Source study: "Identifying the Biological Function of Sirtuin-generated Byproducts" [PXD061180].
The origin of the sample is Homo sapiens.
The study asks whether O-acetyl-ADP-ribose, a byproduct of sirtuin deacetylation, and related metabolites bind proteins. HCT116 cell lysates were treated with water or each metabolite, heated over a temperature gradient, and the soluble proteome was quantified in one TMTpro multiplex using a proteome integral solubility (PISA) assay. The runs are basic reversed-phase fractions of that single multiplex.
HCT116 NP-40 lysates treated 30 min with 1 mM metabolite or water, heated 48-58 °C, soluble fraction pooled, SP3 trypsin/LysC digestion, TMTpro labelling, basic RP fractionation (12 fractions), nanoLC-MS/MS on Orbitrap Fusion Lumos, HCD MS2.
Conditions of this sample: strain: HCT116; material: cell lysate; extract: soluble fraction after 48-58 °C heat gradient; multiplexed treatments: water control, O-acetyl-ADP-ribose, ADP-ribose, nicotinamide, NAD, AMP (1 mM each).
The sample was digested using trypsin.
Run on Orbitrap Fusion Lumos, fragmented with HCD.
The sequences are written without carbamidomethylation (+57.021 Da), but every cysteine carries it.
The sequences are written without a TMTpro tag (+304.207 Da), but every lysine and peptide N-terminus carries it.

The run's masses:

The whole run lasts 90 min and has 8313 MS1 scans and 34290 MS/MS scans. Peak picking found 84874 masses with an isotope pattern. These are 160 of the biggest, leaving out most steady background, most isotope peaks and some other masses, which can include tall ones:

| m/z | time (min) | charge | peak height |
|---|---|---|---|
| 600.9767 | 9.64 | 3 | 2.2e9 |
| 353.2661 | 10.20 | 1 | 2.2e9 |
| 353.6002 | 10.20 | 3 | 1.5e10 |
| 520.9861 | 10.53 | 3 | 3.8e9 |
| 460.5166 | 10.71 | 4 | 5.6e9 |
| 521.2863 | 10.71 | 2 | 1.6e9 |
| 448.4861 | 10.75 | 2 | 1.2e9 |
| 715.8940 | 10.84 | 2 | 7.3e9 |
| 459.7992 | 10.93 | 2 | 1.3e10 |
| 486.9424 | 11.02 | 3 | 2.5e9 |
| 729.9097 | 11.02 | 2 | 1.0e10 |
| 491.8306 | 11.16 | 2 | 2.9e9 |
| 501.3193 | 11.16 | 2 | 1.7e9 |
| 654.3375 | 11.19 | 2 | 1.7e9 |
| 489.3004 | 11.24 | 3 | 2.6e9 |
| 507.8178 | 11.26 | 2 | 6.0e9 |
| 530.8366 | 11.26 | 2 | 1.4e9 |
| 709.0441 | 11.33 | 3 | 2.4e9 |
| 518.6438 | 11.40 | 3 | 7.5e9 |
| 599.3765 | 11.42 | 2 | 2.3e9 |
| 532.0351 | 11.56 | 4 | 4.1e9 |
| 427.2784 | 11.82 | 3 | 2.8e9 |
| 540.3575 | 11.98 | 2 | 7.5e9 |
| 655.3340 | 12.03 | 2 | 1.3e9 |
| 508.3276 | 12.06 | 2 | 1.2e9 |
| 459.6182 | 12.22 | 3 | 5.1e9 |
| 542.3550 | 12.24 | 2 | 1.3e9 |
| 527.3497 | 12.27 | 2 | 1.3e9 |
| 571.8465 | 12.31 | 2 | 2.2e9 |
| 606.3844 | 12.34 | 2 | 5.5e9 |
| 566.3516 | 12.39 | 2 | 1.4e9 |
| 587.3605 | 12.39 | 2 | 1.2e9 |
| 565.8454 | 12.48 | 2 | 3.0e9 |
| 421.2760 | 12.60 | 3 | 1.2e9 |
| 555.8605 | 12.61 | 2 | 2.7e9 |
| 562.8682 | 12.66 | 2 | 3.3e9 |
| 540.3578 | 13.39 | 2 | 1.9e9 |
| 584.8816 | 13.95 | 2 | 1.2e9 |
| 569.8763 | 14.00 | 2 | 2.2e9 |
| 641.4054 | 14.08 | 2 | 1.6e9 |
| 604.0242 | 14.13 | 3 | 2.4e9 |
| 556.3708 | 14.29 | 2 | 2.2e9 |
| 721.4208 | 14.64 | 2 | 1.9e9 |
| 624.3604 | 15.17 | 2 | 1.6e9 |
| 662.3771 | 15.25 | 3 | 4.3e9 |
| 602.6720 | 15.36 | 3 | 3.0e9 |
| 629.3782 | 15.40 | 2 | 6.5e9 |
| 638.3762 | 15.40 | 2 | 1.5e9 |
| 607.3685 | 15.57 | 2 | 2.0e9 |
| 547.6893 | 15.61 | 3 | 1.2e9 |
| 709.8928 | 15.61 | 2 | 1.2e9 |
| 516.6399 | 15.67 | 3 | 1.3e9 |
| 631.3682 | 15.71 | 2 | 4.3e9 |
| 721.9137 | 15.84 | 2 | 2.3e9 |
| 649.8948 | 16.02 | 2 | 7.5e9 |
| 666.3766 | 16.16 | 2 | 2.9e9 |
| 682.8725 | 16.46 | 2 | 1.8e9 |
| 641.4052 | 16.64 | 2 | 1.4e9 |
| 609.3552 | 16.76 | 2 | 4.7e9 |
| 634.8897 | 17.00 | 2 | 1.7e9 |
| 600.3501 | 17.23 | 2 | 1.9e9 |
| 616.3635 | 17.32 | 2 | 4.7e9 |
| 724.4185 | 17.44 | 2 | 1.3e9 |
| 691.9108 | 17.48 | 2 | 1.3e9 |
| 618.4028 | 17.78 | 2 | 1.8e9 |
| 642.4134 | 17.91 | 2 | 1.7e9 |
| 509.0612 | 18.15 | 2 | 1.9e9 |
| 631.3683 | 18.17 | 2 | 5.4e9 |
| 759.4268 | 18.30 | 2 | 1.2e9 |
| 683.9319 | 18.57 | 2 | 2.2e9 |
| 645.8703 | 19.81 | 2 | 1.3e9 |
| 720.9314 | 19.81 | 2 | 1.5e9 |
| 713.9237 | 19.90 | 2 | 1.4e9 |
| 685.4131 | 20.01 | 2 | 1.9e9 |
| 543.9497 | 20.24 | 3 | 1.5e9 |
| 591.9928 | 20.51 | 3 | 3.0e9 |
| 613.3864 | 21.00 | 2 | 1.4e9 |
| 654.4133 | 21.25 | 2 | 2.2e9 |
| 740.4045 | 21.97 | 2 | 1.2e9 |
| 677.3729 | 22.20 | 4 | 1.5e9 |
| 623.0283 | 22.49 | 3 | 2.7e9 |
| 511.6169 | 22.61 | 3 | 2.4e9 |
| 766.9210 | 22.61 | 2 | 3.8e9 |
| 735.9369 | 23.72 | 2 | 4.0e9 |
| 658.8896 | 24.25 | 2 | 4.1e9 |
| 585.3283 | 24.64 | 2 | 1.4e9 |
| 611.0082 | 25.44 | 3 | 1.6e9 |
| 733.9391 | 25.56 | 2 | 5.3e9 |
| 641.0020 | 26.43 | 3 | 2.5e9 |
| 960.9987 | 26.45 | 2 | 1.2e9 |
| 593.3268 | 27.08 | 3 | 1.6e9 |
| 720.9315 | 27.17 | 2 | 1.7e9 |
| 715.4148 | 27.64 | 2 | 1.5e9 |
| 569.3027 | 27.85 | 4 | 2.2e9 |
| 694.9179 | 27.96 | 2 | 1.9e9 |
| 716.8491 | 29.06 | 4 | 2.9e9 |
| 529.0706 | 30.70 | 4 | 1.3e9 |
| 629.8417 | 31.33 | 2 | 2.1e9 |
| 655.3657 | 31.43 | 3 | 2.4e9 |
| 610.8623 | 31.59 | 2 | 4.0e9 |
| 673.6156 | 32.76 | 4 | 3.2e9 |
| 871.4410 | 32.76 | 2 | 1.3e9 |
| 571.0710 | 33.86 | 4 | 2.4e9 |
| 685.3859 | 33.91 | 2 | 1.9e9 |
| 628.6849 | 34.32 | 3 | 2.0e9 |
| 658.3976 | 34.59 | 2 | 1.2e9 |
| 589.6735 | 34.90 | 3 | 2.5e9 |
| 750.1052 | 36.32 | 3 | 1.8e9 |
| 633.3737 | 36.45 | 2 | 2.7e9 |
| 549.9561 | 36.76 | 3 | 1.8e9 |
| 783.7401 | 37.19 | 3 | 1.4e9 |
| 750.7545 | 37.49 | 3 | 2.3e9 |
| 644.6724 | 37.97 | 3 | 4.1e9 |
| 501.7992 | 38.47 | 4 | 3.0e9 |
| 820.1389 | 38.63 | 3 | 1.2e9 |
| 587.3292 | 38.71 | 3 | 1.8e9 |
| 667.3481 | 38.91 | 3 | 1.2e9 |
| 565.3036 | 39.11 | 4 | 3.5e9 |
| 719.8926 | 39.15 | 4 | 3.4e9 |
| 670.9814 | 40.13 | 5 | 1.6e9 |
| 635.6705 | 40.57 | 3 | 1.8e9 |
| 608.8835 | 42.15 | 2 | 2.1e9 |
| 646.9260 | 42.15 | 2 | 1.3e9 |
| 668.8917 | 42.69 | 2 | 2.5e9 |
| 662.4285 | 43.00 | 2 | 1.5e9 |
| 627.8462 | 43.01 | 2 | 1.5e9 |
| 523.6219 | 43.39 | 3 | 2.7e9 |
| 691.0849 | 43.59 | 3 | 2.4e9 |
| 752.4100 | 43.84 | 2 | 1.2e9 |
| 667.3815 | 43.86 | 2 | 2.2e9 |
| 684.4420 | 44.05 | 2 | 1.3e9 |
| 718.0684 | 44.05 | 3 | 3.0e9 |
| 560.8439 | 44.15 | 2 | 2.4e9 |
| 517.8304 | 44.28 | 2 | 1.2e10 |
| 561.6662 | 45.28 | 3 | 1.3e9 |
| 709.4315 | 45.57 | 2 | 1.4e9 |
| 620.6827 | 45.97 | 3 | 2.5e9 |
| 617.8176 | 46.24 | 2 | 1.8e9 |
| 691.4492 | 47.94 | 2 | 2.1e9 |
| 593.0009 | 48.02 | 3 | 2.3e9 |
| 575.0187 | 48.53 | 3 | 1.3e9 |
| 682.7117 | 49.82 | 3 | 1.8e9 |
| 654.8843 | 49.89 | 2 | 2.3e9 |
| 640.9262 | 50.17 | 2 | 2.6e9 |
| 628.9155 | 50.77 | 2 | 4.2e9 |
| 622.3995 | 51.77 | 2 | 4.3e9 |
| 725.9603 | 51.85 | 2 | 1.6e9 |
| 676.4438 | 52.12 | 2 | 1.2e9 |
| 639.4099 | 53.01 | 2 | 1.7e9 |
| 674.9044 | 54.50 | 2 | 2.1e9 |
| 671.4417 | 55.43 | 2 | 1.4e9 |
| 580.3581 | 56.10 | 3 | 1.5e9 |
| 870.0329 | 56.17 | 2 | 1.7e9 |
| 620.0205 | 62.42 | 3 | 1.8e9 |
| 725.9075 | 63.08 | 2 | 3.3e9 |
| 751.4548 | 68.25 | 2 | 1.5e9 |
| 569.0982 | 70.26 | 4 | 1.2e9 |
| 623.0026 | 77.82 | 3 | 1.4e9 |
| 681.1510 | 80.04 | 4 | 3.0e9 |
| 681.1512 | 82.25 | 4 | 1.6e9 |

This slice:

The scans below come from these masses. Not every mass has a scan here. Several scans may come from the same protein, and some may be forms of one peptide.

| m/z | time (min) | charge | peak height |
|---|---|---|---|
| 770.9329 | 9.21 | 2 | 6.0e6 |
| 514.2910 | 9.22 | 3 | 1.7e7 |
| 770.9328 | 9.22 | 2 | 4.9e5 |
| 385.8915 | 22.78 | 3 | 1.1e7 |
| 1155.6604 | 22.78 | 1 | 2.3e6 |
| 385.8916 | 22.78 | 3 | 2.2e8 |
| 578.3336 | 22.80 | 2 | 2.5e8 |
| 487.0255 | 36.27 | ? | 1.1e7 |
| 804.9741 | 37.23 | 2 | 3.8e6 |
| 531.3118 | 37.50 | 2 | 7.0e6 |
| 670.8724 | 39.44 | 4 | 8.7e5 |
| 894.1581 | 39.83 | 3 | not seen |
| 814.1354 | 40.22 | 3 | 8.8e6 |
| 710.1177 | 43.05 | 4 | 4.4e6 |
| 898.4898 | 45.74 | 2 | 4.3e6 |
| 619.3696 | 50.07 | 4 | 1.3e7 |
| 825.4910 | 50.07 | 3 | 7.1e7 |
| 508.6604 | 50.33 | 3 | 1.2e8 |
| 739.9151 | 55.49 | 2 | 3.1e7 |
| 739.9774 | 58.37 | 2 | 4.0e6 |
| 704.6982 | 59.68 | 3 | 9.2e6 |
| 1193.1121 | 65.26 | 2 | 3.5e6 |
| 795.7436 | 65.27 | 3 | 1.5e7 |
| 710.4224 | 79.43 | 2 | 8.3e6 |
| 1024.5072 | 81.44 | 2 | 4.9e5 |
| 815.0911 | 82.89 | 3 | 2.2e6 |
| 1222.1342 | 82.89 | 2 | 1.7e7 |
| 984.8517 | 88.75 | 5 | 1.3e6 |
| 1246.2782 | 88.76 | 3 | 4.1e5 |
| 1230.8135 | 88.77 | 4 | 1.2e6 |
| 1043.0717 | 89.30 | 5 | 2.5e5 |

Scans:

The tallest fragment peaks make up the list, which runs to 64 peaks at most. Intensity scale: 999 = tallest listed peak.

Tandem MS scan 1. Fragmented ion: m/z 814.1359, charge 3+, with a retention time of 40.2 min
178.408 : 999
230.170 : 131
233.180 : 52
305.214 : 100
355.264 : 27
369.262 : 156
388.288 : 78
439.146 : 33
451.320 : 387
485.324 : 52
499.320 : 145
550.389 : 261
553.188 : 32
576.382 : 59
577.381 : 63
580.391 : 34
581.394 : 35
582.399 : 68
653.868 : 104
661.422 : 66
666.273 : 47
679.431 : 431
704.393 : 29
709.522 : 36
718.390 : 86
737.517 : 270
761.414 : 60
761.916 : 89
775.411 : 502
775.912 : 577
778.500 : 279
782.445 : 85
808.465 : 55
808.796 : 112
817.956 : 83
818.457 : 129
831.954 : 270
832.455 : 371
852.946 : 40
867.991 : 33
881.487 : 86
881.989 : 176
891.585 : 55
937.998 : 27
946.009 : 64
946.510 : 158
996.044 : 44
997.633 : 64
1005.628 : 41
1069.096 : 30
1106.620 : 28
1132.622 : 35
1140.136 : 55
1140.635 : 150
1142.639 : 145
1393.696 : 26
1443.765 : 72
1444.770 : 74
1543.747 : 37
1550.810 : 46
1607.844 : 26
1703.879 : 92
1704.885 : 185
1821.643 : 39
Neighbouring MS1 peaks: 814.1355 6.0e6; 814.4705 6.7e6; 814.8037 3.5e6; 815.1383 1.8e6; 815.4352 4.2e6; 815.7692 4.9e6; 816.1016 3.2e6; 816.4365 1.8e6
Explained peaks: 305.214 intact tag | 369.262 b1^2 | 439.146 int. PDD[Dehydrated]E | 451.320 y1 | 499.320 b3^2 | 550.389 y2 | 553.188 int. PDD[Dehydrated]EN | 653.868 b6^2 | 661.422 y3-H2O | 666.273 int. PDD[Dehydrated]ENL | 679.431 y3 | 709.522 a1 | 718.390 b7^2 | 737.517 b1 | 775.411 b8^2 | 775.912 b8^2+i | 778.500 y4 | 808.465 prec-NH3^3 | 808.796 prec-NH3^3+i | 831.954 b9^2 | 832.455 b9^2+i | 881.487 b10^2 | 881.989 b10^2+i | 891.585 y5 | 946.009 b11^2 | 997.633 b3 | 1005.628 y6 | 1443.765 y10 | 1444.770 y10+i | 1703.879 y12 | 1704.885 y12+i
Matches: {"KPYPDD[Dehydrated]ENLVEVK": 0.45, "KPYPD[Dehydrated]DENLVEVK": 0.40}
Too few site-determining ions to place the modification firmly.
Protein: Puromycin-sensitive aminopeptidase (NPEPPS, P55786) (or a close relative)

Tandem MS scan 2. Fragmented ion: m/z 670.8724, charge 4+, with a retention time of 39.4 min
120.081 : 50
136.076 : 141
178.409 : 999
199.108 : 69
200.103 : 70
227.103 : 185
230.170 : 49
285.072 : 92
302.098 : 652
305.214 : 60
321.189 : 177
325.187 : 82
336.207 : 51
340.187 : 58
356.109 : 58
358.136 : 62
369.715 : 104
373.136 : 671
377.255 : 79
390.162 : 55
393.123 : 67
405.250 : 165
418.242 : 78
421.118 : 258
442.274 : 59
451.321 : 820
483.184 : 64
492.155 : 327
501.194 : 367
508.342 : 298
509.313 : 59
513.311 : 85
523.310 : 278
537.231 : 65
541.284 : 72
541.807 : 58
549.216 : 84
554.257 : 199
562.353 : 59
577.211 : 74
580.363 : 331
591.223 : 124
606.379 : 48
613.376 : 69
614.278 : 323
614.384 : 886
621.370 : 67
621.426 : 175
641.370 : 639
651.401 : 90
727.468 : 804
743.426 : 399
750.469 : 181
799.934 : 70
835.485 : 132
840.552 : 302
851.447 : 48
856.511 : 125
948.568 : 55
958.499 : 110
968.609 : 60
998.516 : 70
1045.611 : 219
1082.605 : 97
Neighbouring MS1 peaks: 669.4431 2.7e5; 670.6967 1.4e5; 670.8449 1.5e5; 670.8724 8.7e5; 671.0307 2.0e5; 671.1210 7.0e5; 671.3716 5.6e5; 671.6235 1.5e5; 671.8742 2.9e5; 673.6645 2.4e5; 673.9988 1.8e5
Explained peaks: 136.076 Imm-Y | 305.214 intact tag | 321.189 b3^2 | 325.187 int. PVQ | 340.187 int. PEL | 358.136 int. QND | 369.715 b4^2 | 405.250 int. PPPI | 418.242 b5^2 | 442.274 b1 | 451.321 y1 | 513.311 b2 | 523.310 b7^2 | 541.807 y6^2 | 554.257 int. PVQND | 562.353 y2-H2O | 580.363 y2 | 613.376 a3 | 621.370 b9^2 | 641.370 b3 | 743.426 y3 | 799.934 b12^2 | 856.511 y4 | 1045.611 b7 | 1082.605 y6
Matches: {"HAQPPPIPVQNDPELYEK": 0.99}
Protein: SR-related and CTD-associated factor 8 (SCAF8, Q9UPN6)

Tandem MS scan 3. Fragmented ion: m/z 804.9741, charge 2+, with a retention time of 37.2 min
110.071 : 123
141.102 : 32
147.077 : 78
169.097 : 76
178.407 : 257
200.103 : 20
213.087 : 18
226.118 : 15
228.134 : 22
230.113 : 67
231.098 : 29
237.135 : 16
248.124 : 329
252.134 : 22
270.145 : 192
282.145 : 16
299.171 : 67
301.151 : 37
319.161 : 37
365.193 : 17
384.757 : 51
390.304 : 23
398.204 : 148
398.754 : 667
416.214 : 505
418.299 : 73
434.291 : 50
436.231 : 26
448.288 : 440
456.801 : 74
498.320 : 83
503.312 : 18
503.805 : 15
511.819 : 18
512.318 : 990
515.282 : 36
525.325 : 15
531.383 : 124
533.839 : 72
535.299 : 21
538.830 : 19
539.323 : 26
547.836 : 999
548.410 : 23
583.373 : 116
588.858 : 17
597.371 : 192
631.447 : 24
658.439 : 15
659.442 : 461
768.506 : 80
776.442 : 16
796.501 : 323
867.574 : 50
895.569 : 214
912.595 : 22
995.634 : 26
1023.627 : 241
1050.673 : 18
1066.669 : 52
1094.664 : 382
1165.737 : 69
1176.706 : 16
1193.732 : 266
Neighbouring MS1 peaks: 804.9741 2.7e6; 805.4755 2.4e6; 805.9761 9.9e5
Explained peaks: 110.071 Imm-H | 141.102 int. PA-CO | 147.077 y1 | 169.097 int. PA | 200.103 int. QA | 228.134 int. VQ | 230.113 y2-H2O | 231.098 y2-NH3 | 237.135 int. HV | 248.124 y2 | 252.134 int. PAT-H2O | 270.145 int. PAT | 299.171 int. VQA | 301.151 y3-H2O | 319.161 y3 | 365.193 int. QHV | 390.304 a1 | 398.204 y4-H2O | 416.214 y4 | 418.299 b1 | 436.231 int. HVQA | 503.312 b6-H2O^2 | 503.805 b6-NH3^2 | 512.318 b6^2 | 515.282 y5 | 531.383 b2 | 538.830 b7-H2O^2 | 539.323 b7-NH3^2 | 547.836 b7^2 | 588.858 b8-NH3^2 | 597.371 b8^2 | 631.447 a3 | 659.442 b3 | 768.506 a4 | 796.501 b4 | 867.574 a5 | 895.569 b5 | 995.634 a6 | 1023.627 b6 | 1066.669 a7 | 1094.664 b7 | 1165.737 a8 | 1176.706 b8-NH3 | 1193.732 b8
Matches: {"LLQHVQAVPATQ": 0.99}
Protein: Dynein axonemal assembly factor 5 (DNAAF5, Q86Y56)

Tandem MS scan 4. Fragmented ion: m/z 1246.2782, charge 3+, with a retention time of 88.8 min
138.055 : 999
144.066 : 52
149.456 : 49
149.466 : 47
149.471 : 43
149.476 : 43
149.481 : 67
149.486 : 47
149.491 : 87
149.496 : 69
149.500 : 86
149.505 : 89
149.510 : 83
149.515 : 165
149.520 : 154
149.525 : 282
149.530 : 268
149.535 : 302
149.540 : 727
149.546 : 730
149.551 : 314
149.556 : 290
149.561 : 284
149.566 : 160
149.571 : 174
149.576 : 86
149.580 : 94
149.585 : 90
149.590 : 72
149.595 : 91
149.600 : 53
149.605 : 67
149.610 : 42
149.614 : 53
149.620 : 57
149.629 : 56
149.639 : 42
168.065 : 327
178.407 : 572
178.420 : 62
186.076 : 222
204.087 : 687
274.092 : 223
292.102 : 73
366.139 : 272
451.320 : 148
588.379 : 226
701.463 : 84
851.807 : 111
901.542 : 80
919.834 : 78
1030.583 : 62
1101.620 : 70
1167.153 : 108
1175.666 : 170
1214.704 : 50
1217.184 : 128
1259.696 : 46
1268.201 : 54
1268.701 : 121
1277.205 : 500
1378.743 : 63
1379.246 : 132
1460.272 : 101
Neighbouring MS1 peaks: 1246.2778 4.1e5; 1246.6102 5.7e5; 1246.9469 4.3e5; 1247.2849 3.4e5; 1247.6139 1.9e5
Explained peaks: 138.055 HexNAc fragment oxonium | 144.066 HexNAc fragment oxonium | 168.065 HexNAc-2H2O oxonium | 186.076 HexNAc-H2O oxonium | 204.087 HexNAc oxonium | 274.092 NeuAc-H2O oxonium | 292.102 NeuAc oxonium | 366.139 HexHexNAc oxonium | 451.320 y1 | 588.379 y2 | 701.463 y3 | 851.807 Y1^3 | 901.542 y5 | 1030.583 y6 | 1101.620 y7 | 1175.666 Y0^2 | 1214.704 y8 | 1277.205 Y1^2 | 1378.743 Y2^2 | 1379.246 Y2^2+i
Matches: {"GLGFN[Glycan:HexNAc3Hex3NeuAc1]LTELAEAEIHK": 0.90}
Protein: Alpha-1-antiproteinase (SERPINA1, P34955, Bos taurus), a common contaminant

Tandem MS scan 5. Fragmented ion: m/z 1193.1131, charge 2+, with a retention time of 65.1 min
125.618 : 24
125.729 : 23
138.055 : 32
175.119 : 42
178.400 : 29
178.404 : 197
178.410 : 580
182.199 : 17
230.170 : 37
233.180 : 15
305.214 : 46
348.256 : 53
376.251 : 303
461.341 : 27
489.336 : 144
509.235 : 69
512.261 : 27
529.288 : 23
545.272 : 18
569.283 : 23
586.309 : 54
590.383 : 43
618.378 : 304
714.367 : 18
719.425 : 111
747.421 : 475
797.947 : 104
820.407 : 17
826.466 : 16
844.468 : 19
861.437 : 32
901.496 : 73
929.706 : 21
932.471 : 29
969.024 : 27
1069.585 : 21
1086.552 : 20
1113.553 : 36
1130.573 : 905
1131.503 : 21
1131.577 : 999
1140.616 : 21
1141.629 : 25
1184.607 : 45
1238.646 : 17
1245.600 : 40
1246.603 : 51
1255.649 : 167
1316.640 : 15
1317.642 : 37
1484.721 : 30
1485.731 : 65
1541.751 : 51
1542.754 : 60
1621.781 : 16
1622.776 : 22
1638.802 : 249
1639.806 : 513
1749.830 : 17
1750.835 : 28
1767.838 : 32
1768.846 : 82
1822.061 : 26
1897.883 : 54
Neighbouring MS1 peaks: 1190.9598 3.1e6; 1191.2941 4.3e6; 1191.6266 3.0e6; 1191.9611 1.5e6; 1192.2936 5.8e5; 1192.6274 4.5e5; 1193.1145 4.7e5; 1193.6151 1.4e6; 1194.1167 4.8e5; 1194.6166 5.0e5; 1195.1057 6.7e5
Explained peaks: 175.119 y1 | 305.214 intact tag | 348.256 a1 | 376.251 b1 | 461.341 a2 | 489.336 b2 | 509.235 int. PGPAAD | 512.261 y4-NH3 | 529.288 y4 | 545.272 int. PTAFQ | 569.283 y5-NH3 | 586.309 y5 | 590.383 a3 | 618.378 b3 | 714.367 y6 | 719.425 a4 | 747.421 b4 | 826.466 b5-H2O | 844.468 b5 | 861.437 y7 | 901.496 b6 | 932.471 y8 | 1069.585 b8 | 1113.553 y10-NH3 | 1130.573 y10 | 1131.577 y10+i | 1140.616 b9 | 1141.629 b9+i | 1184.607 prec-NH3^2 | 1245.600 y11 | 1246.603 y11+i | 1255.649 b10 | 1316.640 y12 | 1484.721 y14 | 1541.751 y15 | 1542.754 y15+i | 1621.781 y16-NH3 | 1622.776 y16-NH3+i | 1638.802 y16 | 1749.830 y17-H2O | 1750.835 y17-H2O+i | 1767.838 y17
Matches: {"ALEEPGPAADPTAFQGPWAR": 0.99}
Protein: Dynein axonemal assembly factor 5 (DNAAF5, Q86Y56)

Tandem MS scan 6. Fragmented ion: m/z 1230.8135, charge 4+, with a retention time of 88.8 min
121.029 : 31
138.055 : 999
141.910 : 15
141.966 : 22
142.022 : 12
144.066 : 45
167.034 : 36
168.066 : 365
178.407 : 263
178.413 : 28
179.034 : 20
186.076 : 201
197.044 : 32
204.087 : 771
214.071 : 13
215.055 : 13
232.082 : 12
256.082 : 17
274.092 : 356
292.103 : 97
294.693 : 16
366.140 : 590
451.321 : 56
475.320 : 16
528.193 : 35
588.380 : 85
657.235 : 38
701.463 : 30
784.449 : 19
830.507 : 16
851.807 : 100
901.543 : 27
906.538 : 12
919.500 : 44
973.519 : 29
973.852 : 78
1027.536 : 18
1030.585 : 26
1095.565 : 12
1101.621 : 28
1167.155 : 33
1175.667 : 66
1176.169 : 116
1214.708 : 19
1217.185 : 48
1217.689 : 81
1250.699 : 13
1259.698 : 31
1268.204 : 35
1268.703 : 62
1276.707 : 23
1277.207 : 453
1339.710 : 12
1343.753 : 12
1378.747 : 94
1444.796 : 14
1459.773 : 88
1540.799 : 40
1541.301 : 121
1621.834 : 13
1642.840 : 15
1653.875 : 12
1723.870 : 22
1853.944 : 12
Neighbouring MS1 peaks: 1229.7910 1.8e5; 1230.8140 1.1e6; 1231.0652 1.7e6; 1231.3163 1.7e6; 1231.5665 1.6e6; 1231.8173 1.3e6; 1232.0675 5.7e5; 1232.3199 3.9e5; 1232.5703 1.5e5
Explained peaks: 138.055 HexNAc fragment oxonium | 144.066 HexNAc fragment oxonium | 168.066 HexNAc-2H2O oxonium | 186.076 HexNAc-H2O oxonium | 204.087 HexNAc oxonium | 274.092 NeuAc-H2O oxonium | 292.103 NeuAc oxonium | 294.693 y2^2 | 366.140 HexHexNAc oxonium | 451.321 y1 | 475.320 b2 | 528.193 Hex2HexNAc oxonium | 588.380 y2 | 657.235 HexHexNAcNeuAc oxonium | 701.463 y3 | 830.507 y4 | 851.807 Y1^3 | 901.543 y5 | 906.538 b6 | 919.500 Y2^3 | 973.519 Y3^3 | 973.852 Y3^3+i | 1027.536 Y4^3 | 1030.585 y6 | 1101.621 y7 | 1175.667 Y0^2 | 1176.169 Y0^2+i | 1214.708 y8 | 1277.207 Y1^2 | 1343.753 y9 | 1378.747 Y2^2 | 1444.796 y10 | 1459.773 Y3^2 | 1540.799 Y4^2 | 1541.301 Y4^2+i | 1621.834 Y5^2
Matches: {"GLGFN[Glycan:HexNAc5Hex6NeuAc2]LTELAEAEIHK": 0.90}
Protein: Alpha-1-antiproteinase (SERPINA1, P34955, Bos taurus), a common contaminant

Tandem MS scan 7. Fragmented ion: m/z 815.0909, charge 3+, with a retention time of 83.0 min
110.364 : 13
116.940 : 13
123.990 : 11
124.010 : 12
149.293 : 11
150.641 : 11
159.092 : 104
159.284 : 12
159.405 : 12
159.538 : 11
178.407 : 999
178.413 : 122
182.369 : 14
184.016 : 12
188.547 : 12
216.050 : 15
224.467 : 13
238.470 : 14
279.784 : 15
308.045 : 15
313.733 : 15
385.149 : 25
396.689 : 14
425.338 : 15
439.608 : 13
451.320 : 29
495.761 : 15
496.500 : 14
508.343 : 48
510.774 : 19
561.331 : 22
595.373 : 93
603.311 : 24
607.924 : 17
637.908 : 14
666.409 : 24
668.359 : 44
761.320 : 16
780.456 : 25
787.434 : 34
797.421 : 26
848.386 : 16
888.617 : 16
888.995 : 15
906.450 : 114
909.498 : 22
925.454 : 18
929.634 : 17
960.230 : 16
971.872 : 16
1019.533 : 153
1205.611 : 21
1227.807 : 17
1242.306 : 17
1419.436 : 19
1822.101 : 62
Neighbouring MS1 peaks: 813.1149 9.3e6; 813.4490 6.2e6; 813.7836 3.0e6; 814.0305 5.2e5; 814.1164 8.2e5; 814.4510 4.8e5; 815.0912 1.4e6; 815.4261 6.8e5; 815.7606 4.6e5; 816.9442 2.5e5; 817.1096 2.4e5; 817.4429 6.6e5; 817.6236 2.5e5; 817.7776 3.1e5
Explained peaks: 159.092 Imm-W | 451.320 y1 | 508.343 y2 | 561.331 b3 | 595.373 y3 | 666.409 y4 | 780.456 y5 | 906.450 b6 | 909.498 y6 | 1019.533 b7 | 1205.611 b8
Matches: {"NAATEDLWESLENASGK": 0.99}
Protein: Puromycin-sensitive aminopeptidase (NPEPPS, P55786)

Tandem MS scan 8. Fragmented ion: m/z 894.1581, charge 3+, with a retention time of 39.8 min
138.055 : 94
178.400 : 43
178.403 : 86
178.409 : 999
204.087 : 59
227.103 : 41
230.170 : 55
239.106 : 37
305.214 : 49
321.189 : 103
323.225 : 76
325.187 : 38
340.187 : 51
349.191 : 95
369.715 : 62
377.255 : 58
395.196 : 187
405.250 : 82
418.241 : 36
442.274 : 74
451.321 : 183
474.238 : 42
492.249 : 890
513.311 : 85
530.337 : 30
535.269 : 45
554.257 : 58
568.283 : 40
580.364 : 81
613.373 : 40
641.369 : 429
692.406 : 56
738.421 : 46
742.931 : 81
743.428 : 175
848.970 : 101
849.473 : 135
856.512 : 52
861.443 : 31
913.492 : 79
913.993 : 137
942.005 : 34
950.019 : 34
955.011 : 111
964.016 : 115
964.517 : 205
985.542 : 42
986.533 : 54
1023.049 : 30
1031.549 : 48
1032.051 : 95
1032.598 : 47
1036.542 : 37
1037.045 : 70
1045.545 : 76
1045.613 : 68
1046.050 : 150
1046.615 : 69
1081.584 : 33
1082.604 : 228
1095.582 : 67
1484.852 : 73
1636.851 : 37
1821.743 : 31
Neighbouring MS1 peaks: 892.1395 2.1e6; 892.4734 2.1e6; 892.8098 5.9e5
The same neutral mass as scan 2, at another charge and at about the same time. The peaks in common include scan 2's b4^2, b5^2, b7, y1, y2, y3, y4 and y6.
Explained peaks: 305.214 intact tag | 321.189 b3^2 | 325.187 int. PVQ | 340.187 int. PEL | 369.715 b4^2 | 405.250 int. PPPI | 418.241 b5^2 | 442.274 b1 | 451.321 y1 | 513.311 b2 | 554.257 int. PVQND | 580.364 y2 | 613.373 a3 | 641.369 b3 | 738.421 b4 | 743.428 y3 | 856.512 y4 | 1045.613 b7 | 1046.615 b7+i | 1082.604 y6
Matches: {"HAQPPPIPVQNDPELYEK": 0.99}
Protein: SR-related and CTD-associated factor 8 (SCAF8, Q9UPN6)

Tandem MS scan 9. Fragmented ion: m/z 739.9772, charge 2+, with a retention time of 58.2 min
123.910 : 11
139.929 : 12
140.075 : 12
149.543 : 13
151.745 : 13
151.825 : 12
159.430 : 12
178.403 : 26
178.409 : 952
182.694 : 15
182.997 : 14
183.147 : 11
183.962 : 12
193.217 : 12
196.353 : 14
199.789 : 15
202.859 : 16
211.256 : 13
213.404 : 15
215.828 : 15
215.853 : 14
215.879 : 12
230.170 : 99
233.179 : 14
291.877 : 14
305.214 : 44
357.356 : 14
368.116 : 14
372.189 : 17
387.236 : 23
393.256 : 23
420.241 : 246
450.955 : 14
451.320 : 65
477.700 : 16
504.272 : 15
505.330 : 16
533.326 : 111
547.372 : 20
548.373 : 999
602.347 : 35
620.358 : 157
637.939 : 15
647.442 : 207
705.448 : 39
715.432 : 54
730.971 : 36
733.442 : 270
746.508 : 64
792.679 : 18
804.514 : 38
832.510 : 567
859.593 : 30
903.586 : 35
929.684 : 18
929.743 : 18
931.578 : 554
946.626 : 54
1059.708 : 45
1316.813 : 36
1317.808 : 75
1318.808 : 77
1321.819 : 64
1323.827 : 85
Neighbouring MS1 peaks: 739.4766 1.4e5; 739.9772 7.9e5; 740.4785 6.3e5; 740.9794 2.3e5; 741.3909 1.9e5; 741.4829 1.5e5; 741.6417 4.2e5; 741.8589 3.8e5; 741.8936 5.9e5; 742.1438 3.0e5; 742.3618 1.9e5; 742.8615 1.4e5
Explained peaks: 305.214 intact tag | 420.241 b1 | 451.320 y1 | 505.330 a2 | 533.326 b2 | 548.373 y2 | 602.347 b3-H2O | 620.358 b3 | 647.442 y3 | 705.448 a4 | 715.432 b4-H2O | 730.971 prec-H2O^2 | 733.442 b4 | 746.508 y4 | 804.514 a5 | 832.510 b5 | 859.593 y5 | 903.586 a6 | 931.578 b6 | 946.626 y6 | 1059.708 y7
Matches: {"DISLVVPK": 0.99}
Protein: Puromycin-sensitive aminopeptidase (NPEPPS, P55786) (or a close relative)

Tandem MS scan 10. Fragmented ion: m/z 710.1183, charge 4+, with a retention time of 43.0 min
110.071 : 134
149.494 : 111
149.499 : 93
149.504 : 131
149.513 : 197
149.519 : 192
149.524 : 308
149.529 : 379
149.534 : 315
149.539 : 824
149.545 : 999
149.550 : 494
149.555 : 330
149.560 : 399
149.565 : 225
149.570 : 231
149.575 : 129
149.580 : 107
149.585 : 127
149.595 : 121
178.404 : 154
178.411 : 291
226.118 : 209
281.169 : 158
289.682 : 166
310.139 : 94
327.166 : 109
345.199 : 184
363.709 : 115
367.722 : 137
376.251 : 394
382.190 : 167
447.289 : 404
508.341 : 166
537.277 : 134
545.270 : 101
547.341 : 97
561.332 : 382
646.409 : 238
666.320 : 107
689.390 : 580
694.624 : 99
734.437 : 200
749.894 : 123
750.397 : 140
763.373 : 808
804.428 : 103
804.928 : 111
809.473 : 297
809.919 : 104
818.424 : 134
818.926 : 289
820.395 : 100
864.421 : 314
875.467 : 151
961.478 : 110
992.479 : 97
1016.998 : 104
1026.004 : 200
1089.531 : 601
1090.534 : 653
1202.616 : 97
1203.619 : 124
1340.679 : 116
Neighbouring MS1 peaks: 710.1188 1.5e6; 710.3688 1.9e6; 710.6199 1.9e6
Explained peaks: 110.071 Imm-H | 327.166 int. PQT | 376.251 b1 | 382.190 y6^2 | 447.289 b2 | 537.277 y4 | 545.270 y9^2 | 561.332 b3 | 666.320 y5 | 689.390 b4 | 749.894 b11^2 | 750.397 b11^2+i | 763.373 y6 | 818.424 b12^2 | 864.421 y7 | 992.479 y8 | 1016.998 y17-NH3^2 | 1089.531 y9 | 1090.534 y9+i | 1202.616 y10 | 1203.619 y10+i
Matches: {"AANQVEETLHTHLPQTPETNFR": 0.99}
Protein: Zinc finger MYM-type protein 4 (ZMYM4, Q5VZL5)

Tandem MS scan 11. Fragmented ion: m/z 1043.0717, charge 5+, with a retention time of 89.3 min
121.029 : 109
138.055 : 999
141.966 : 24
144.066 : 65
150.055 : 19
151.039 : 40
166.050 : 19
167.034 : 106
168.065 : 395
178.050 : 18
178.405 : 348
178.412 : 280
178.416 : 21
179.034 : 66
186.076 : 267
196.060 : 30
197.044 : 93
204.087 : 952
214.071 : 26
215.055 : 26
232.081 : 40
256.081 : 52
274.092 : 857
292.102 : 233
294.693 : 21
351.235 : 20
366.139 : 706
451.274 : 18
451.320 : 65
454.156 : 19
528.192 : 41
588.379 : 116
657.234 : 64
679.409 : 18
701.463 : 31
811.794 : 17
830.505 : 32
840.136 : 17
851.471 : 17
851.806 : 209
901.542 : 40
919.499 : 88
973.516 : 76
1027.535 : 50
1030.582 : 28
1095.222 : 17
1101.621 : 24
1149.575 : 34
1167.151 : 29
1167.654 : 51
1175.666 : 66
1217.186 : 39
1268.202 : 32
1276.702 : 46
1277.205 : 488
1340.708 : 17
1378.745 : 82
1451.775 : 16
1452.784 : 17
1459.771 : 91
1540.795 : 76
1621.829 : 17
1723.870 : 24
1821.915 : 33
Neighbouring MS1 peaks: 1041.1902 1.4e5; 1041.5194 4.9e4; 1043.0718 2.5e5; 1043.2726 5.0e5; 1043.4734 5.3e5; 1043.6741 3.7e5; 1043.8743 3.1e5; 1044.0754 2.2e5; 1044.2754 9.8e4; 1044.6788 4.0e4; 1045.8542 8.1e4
Explained peaks: 138.055 HexNAc fragment oxonium | 144.066 HexNAc fragment oxonium | 168.065 HexNAc-2H2O oxonium | 186.076 HexNAc-H2O oxonium | 204.087 HexNAc oxonium | 274.092 NeuAc-H2O oxonium | 292.102 NeuAc oxonium | 294.693 y2^2 | 351.235 y3^2 | 366.139 HexHexNAc oxonium | 451.274 y5^2 | 451.320 y1 | 528.192 Hex2HexNAc oxonium | 588.379 y2 | 657.234 HexHexNAcNeuAc oxonium | 679.409 b4 | 701.463 y3 | 830.505 y4 | 851.806 Y1^3 | 901.542 y5 | 919.499 Y2^3 | 973.516 Y3^3 | 1027.535 Y4^3 | 1030.582 y6 | 1101.621 y7 | 1175.666 Y0^2 | 1277.205 Y1^2 | 1378.745 Y2^2 | 1459.771 Y3^2 | 1540.795 Y4^2 | 1621.829 Y5^2
Matches: {"GLGFN[Glycan:HexNAc5Hex6NeuAc3]LTELAEAEIHK": 0.90}
Protein: Alpha-1-antiproteinase (SERPINA1, P34955, Bos taurus), a common contaminant

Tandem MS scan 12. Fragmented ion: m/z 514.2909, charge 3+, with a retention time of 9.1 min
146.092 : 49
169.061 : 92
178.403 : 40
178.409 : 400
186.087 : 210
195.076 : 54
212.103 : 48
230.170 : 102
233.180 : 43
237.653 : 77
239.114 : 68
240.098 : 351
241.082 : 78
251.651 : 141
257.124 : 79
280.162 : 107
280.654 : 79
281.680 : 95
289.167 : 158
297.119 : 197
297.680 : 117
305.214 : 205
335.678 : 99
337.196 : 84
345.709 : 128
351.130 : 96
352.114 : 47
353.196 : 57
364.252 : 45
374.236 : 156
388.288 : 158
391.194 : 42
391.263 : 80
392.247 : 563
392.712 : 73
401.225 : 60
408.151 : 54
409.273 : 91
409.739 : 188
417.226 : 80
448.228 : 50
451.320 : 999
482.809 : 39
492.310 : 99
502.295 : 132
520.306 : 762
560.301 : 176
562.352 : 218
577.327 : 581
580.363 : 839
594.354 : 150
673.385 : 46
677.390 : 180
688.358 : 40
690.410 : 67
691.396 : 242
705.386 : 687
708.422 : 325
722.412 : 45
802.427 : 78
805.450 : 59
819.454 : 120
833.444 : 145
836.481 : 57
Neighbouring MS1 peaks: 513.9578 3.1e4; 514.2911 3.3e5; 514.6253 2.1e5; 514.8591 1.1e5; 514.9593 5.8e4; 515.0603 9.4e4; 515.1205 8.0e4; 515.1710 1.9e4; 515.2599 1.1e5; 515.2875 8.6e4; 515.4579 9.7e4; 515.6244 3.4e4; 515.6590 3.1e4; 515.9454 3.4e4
Explained peaks: 186.087 int. QG | 257.124 int. QQ | 281.680 y2-H2O^2 | 305.214 intact tag | 345.709 y3-H2O^2 | 364.252 a1 | 392.247 b1 | 409.739 y4-H2O^2 | 451.320 y1 | 492.310 a2 | 502.295 b2-H2O | 520.306 b2 | 560.301 b3-NH3 | 562.352 y2-H2O | 577.327 b3 | 580.363 y2 | 677.390 a4 | 688.358 b4-NH3 | 690.410 y3-H2O | 691.396 y3-NH3 | 705.386 b4 | 708.422 y3 | 805.450 a5 | 819.454 y4-NH3 | 833.444 b5 | 836.481 y4
Matches: {"SQGQQQEK": 0.99}
Protein: Arf-GAP domain and FG repeat-containing protein 1 (AGFG1, P52594)

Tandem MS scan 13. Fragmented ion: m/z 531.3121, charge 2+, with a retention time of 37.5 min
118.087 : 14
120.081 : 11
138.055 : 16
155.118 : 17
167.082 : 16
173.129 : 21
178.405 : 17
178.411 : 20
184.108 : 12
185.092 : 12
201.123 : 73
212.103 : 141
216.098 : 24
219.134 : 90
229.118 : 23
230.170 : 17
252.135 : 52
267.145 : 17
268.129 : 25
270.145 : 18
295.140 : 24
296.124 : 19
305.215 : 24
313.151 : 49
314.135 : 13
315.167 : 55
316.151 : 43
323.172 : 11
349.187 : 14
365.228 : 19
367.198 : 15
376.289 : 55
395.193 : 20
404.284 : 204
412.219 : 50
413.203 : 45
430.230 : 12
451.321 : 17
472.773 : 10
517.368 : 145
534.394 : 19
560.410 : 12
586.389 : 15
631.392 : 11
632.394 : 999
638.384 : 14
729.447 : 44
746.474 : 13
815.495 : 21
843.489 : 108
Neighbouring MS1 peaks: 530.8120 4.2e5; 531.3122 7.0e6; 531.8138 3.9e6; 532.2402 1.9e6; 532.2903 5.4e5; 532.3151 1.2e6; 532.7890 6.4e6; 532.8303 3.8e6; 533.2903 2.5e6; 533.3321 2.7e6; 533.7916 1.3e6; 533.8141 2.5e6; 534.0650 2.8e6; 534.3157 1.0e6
Explained peaks: 118.087 y1 | 184.108 int. PN-CO | 201.123 y2-H2O | 212.103 int. PN | 216.098 int. NT | 219.134 y2 | 229.118 int. LD | 295.140 int. PNT-H2O | 305.215 intact tag | 313.151 int. PNT | 315.167 y3-H2O | 316.151 y3-NH3 | 376.289 a1 | 404.284 b1 | 412.219 y4-H2O | 413.203 y4-NH3 | 430.230 y4 | 517.368 b2 | 632.394 b3 | 729.447 b4 | 815.495 a5 | 843.489 b5
Matches: {"VLDPNTV": 0.99}
Protein: Alpha-1-antiproteinase (SERPINA1, P34955, Bos taurus), a common contaminant

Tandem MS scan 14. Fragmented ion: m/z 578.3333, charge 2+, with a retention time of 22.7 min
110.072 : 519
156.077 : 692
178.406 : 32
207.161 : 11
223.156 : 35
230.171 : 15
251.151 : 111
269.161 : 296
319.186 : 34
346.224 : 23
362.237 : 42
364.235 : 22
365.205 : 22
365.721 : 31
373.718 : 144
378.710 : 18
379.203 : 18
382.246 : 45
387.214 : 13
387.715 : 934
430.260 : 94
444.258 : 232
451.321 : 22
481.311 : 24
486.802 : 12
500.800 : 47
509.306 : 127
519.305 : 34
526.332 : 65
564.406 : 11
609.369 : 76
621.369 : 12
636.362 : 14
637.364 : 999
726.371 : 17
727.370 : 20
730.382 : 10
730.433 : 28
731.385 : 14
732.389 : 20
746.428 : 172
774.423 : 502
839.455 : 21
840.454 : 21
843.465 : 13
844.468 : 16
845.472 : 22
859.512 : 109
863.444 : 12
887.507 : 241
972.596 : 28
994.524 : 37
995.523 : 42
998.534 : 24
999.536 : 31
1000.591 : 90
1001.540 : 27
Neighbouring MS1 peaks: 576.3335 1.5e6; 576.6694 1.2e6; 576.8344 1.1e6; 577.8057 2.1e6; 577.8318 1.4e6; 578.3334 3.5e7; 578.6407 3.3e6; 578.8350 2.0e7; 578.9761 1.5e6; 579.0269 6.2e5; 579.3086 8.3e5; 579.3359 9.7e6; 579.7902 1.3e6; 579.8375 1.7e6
Explained peaks: 110.072 Imm-H | 156.077 y1 | 251.151 y2-H2O | 269.161 y2 | 362.237 b1 | 364.235 y3-H2O | 378.710 b4-H2O^2 | 379.203 b4-NH3^2 | 382.246 y3 | 387.715 b4^2 | 444.258 b5^2 | 481.311 a2 | 500.800 b6^2 | 509.306 b2 | 519.305 y4 | 609.369 a3 | 637.364 b3 | 746.428 a4 | 774.423 b4 | 859.512 a5 | 887.507 b5 | 972.596 a6 | 1000.591 b6
Matches: {"GFQHLLH": 0.99}
Protein: Alpha-1-antiproteinase (SERPINA1, P34955, Bos taurus), a common contaminant

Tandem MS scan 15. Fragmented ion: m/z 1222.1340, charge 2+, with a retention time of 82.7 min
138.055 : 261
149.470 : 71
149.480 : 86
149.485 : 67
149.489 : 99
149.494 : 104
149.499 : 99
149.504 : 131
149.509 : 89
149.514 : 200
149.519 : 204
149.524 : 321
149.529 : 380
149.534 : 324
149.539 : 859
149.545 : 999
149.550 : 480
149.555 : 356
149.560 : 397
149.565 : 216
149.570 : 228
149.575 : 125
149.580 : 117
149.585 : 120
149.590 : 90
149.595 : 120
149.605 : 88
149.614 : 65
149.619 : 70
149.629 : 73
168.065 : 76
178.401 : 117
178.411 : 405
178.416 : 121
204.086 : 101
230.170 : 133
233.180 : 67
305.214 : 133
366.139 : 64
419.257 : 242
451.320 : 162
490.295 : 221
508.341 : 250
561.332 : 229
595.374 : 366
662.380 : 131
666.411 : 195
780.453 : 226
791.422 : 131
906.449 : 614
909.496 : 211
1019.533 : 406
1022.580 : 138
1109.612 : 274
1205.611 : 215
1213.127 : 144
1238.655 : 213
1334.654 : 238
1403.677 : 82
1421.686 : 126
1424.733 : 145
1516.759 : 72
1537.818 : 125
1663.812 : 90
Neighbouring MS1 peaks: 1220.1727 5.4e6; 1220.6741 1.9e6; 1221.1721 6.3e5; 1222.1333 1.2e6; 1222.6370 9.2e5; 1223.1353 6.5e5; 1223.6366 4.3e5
The same neutral mass as scan 7, in a different charge state and at about the same time. Shared peaks include that scan's b7, b8, y1, y2, y3, y4, y5 and y6.
Explained peaks: 305.214 intact tag | 419.257 b1 | 451.320 y1 | 490.295 b2 | 508.341 y2 | 561.332 b3 | 595.374 y3 | 662.380 b4 | 666.411 y4 | 780.453 y5 | 791.422 b5 | 906.449 b6 | 909.496 y6 | 1019.533 b7 | 1022.580 y7 | 1109.612 y8 | 1205.611 b8 | 1213.127 prec-H2O^2 | 1238.655 y9 | 1334.654 b9 | 1403.677 b10-H2O | 1421.686 b10 | 1424.733 y10 | 1516.759 b11-H2O | 1537.818 y11 | 1663.812 b12
Matches: {"NAATEDLWESLENASGK": 0.99}
Protein: Puromycin-sensitive aminopeptidase (NPEPPS, P55786)

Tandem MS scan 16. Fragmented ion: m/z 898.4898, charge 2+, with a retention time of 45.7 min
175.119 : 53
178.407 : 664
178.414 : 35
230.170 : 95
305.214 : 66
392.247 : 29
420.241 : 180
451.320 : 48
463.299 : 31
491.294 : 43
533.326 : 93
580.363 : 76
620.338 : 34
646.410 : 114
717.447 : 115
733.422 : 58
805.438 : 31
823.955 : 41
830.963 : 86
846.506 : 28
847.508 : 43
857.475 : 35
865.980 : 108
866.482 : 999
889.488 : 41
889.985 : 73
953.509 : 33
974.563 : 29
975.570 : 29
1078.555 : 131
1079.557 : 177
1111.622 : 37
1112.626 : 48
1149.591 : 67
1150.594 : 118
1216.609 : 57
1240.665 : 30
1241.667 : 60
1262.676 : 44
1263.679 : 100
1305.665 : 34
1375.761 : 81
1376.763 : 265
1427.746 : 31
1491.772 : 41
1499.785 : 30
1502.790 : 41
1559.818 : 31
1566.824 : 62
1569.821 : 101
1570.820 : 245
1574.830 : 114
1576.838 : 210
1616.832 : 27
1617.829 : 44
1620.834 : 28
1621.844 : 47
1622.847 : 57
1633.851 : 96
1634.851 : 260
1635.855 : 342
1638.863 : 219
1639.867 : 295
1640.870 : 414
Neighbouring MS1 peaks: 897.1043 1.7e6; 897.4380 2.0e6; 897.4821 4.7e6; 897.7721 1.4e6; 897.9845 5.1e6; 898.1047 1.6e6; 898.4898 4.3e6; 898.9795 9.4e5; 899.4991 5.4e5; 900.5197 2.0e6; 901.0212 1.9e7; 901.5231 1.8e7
Explained peaks: nothing assigned
Matches: unassigned

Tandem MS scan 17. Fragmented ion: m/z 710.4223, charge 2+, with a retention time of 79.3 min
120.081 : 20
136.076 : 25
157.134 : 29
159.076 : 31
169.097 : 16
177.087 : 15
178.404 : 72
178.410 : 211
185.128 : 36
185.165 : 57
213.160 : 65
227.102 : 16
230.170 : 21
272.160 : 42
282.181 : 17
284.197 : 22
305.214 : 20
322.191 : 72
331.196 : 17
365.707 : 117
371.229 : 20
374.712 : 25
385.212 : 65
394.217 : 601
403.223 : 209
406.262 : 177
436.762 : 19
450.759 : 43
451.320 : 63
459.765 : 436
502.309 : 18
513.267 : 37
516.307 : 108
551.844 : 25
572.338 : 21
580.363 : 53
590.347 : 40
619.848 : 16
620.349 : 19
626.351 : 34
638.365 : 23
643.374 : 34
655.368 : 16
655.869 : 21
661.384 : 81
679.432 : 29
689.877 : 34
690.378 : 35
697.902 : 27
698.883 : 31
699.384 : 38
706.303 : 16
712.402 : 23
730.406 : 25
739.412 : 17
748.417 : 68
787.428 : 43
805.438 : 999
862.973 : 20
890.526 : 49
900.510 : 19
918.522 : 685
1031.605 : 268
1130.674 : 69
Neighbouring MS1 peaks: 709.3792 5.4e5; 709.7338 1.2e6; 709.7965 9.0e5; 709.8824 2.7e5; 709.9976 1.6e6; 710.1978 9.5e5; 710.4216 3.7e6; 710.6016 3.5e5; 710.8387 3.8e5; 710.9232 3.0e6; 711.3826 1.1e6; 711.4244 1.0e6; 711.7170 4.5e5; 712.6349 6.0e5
Explained peaks: 157.134 int. LA-CO | 159.076 y2-H2O | 177.087 y2 | 185.128 int. LA | 185.165 int. LV-CO | 213.160 int. LV | 272.160 y3-H2O | 284.197 int. GLL | 305.214 intact tag | 371.229 y4-H2O | 406.262 b1 | 513.267 int. PSASGL | 572.338 b3-H2O | 590.347 b3 | 643.374 b4-H2O | 661.384 b4 | 730.406 b5-H2O | 748.417 b5 | 787.428 b6-H2O | 805.438 b6 | 890.526 a7 | 900.510 b7-H2O | 918.522 b7 | 1031.605 b8 | 1130.674 b9
Matches: {"TPSASGLLVLAS": 0.99}
Protein: Dynein axonemal assembly factor 5 (DNAAF5, Q86Y56)

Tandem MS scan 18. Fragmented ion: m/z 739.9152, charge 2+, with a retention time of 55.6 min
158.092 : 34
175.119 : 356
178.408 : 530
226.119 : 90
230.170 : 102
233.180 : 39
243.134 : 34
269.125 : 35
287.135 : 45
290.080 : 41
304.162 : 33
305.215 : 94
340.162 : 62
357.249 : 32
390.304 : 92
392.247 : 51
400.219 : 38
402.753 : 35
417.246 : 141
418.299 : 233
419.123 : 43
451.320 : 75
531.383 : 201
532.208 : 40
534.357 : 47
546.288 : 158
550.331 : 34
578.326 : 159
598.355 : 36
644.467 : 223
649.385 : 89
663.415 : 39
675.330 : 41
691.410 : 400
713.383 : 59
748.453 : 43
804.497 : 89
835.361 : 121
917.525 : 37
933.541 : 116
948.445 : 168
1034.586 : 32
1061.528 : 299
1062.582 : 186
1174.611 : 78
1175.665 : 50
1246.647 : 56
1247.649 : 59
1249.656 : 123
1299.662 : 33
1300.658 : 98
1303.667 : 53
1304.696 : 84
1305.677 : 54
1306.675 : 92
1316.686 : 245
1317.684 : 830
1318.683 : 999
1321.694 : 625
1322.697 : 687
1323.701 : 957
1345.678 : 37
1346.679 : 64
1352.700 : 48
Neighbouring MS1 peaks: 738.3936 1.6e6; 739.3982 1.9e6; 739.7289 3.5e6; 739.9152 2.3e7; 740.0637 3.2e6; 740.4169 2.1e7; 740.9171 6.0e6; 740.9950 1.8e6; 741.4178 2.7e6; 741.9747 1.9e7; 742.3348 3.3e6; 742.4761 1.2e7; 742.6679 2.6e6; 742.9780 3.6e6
Explained peaks: 158.092 y1-NH3 | 175.119 y1 | 287.135 y2-NH3 | 304.162 y2 | 305.215 intact tag | 390.304 a1 | 400.219 y3-NH3 | 417.246 y3 | 418.299 b1 | 419.123 int. CEE | 531.383 b2 | 532.208 int. LCEE | 546.288 y4 | 644.467 b3 | 675.330 y5 | 804.497 b4 | 835.361 y6 | 933.541 b5 | 948.445 y7 | 1034.586 a6 | 1061.528 y8 | 1062.582 b6 | 1175.665 b7
Matches: {"LLLCEELER": 0.99}
Protein: BTB/POZ domain-containing protein KCTD3 (KCTD3, Q9Y597)

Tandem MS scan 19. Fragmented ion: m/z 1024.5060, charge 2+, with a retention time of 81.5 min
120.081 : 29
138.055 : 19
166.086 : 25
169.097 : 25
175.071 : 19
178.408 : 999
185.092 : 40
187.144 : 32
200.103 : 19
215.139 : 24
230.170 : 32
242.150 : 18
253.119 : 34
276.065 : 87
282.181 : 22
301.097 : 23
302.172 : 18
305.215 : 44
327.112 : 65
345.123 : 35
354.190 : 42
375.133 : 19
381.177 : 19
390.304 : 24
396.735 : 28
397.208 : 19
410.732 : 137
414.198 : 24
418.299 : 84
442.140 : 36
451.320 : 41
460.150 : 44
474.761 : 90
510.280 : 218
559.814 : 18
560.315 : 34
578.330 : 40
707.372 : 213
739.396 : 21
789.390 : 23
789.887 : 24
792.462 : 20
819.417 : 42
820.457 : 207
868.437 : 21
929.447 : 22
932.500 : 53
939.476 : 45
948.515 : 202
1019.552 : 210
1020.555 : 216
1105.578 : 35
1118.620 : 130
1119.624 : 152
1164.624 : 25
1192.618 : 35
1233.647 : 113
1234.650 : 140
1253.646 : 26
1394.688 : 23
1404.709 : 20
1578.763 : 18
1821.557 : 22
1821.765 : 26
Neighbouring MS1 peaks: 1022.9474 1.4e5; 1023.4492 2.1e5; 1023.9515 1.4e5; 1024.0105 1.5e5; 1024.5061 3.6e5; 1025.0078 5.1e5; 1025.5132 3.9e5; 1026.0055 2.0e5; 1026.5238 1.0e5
Explained peaks: 120.081 Imm-F | 166.086 y1 | 253.119 y2 | 302.172 int. TIS | 305.215 intact tag | 375.133 int. VDC | 390.304 a1 | 414.198 int. QAVD | 418.299 b1 | 560.315 b2-H2O | 578.330 b2 | 707.372 b3 | 792.462 a4 | 820.457 b4 | 948.515 b5 | 1019.552 b6 | 1020.555 b6+i | 1118.620 b7 | 1119.624 b7+i | 1233.647 b8 | 1234.650 b8+i
Matches: {"ICEIQAVDCTTISSF": 0.99}
Protein: BTB/POZ domain-containing protein KCTD3 (KCTD3, Q9Y597)

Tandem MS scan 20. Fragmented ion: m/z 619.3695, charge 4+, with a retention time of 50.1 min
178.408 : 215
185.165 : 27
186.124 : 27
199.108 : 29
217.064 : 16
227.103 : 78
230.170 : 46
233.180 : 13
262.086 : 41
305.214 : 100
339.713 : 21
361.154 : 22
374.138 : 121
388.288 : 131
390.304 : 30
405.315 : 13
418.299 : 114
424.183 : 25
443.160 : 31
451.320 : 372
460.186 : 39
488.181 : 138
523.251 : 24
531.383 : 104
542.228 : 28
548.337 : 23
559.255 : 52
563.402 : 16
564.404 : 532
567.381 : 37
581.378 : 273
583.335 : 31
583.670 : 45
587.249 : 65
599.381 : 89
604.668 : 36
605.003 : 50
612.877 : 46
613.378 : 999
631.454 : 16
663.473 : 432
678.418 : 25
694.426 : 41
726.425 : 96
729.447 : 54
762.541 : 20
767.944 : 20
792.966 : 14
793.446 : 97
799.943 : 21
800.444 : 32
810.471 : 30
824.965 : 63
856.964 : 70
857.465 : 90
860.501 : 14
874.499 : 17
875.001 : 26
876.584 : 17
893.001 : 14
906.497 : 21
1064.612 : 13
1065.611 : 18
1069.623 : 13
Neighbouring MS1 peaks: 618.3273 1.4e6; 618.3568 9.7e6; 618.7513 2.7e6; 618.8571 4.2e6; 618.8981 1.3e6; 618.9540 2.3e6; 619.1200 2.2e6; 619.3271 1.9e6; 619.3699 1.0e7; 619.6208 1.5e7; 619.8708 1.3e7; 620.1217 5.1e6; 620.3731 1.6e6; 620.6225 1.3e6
Explained peaks: 199.108 int. PE-CO | 227.103 int. PE | 262.086 int. M[Oxidation]N | 305.214 intact tag | 361.154 int. M[Oxidation]NV | 374.138 int. PEM[Oxidation] | 390.304 a1 | 418.299 b1 | 451.320 y1 | 488.181 int. PEM[Oxidation]N | 531.383 b2 | 548.337 int. DK | 564.404 y2 | 587.249 int. PEM[Oxidation]NV | 613.378 b5^2 | 663.473 y3 | 678.418 b3 | 726.425 b7^2 | 729.447 b4-CH4SO | 762.541 y4 | 793.446 b4 | 799.943 b8^2 | 800.444 b8^2+i | 856.964 b9^2 | 857.465 b9^2+i | 876.584 y5 | 906.497 b10^2
Matches: {"ILM[Oxidation]DKPEM[Oxidation]NVVLK": 0.99}
Protein: Puromycin-sensitive aminopeptidase (NPEPPS, P55786)

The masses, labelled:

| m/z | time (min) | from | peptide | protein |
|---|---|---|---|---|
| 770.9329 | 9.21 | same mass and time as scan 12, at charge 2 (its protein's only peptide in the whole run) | SQGQQQEK | AGFG1 (rests on one peptide) |
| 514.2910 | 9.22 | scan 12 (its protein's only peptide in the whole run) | SQGQQQEK | AGFG1 (rests on one peptide) |
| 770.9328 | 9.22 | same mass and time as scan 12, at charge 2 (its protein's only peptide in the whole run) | SQGQQQEK | AGFG1 (rests on one peptide) |
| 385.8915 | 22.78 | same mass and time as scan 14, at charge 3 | GFQHLLH | SERPINA1 of Bos taurus, a contaminant |
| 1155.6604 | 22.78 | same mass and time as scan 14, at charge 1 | GFQHLLH | SERPINA1 of Bos taurus, a contaminant |
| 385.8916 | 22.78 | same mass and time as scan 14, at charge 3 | GFQHLLH | SERPINA1 of Bos taurus, a contaminant |
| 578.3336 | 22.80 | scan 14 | GFQHLLH | SERPINA1 of Bos taurus, a contaminant |
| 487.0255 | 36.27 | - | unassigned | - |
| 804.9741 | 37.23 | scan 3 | LLQHVQAVPATQ | DNAAF5 |
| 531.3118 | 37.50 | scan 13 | VLDPNTV | SERPINA1 of Bos taurus, a contaminant |
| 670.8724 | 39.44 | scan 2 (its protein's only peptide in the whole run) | HAQPPPIPVQNDPELYEK | SCAF8 (rests on one peptide) |
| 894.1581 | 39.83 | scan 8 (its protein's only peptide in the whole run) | HAQPPPIPVQNDPELYEK | SCAF8 (rests on one peptide) |
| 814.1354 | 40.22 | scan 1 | KPYPDD[Dehydrated]ENLVEVK (site uncertain) | NPEPPS (or a close relative) |
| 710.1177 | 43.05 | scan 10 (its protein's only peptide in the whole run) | AANQVEETLHTHLPQTPETNFR | ZMYM4 (rests on one peptide) |
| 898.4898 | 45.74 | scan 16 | unassigned | - |
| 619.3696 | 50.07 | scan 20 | ILM[Oxidation]DKPEM[Oxidation]NVVLK | NPEPPS |
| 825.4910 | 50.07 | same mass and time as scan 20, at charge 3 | ILM[Oxidation]DKPEM[Oxidation]NVVLK | NPEPPS |
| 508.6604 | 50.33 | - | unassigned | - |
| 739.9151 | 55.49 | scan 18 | LLLCEELER | KCTD3 |
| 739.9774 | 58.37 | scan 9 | DISLVVPK | NPEPPS (or a close relative) |
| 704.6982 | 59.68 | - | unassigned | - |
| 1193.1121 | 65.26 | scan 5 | ALEEPGPAADPTAFQGPWAR | DNAAF5 |
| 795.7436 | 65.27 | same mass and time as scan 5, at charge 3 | ALEEPGPAADPTAFQGPWAR | DNAAF5 |
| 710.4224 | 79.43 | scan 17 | TPSASGLLVLAS | DNAAF5 |
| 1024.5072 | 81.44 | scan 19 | ICEIQAVDCTTISSF | KCTD3 |
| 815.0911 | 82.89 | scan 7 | NAATEDLWESLENASGK | NPEPPS |
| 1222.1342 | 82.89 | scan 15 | NAATEDLWESLENASGK | NPEPPS |
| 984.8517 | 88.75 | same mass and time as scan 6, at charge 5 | GLGFN[Glycan:HexNAc5Hex6NeuAc2]LTELAEAEIHK | SERPINA1 of Bos taurus, a contaminant |
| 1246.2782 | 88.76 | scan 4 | GLGFN[Glycan:HexNAc3Hex3NeuAc1]LTELAEAEIHK | SERPINA1 of Bos taurus, a contaminant |
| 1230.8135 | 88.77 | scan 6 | GLGFN[Glycan:HexNAc5Hex6NeuAc2]LTELAEAEIHK | SERPINA1 of Bos taurus, a contaminant |
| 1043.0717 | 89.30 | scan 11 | GLGFN[Glycan:HexNAc5Hex6NeuAc3]LTELAEAEIHK | SERPINA1 of Bos taurus, a contaminant |

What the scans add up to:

- Scans 1, 7, 9, 15 and 20: 4 peptides of Puromycin-sensitive aminopeptidase (NPEPPS, P55786). These scans cover residues 201-208, 222-234, 472-488 and 559-571 of its 919 residues. 2 of the peptides could also come from a close relative.
- Scans 3, 5 and 17: 3 peptides of Dynein axonemal assembly factor 5 (DNAAF5, Q86Y56). These scans cover residues 56-75, 447-458 and 844-855 of its 855 residues.
- Scans 4, 6, 11, 13 and 14: 3 peptides of Alpha-1-antiproteinase (SERPINA1, P34955, Bos taurus), a common contaminant. These scans cover residues 101-123 and 197-203 of its 416 residues.
- Scans 18 and 19: 2 peptides of BTB/POZ domain-containing protein KCTD3 (KCTD3, Q9Y597). These scans cover residues 109-117 and 522-536 of its 815 residues.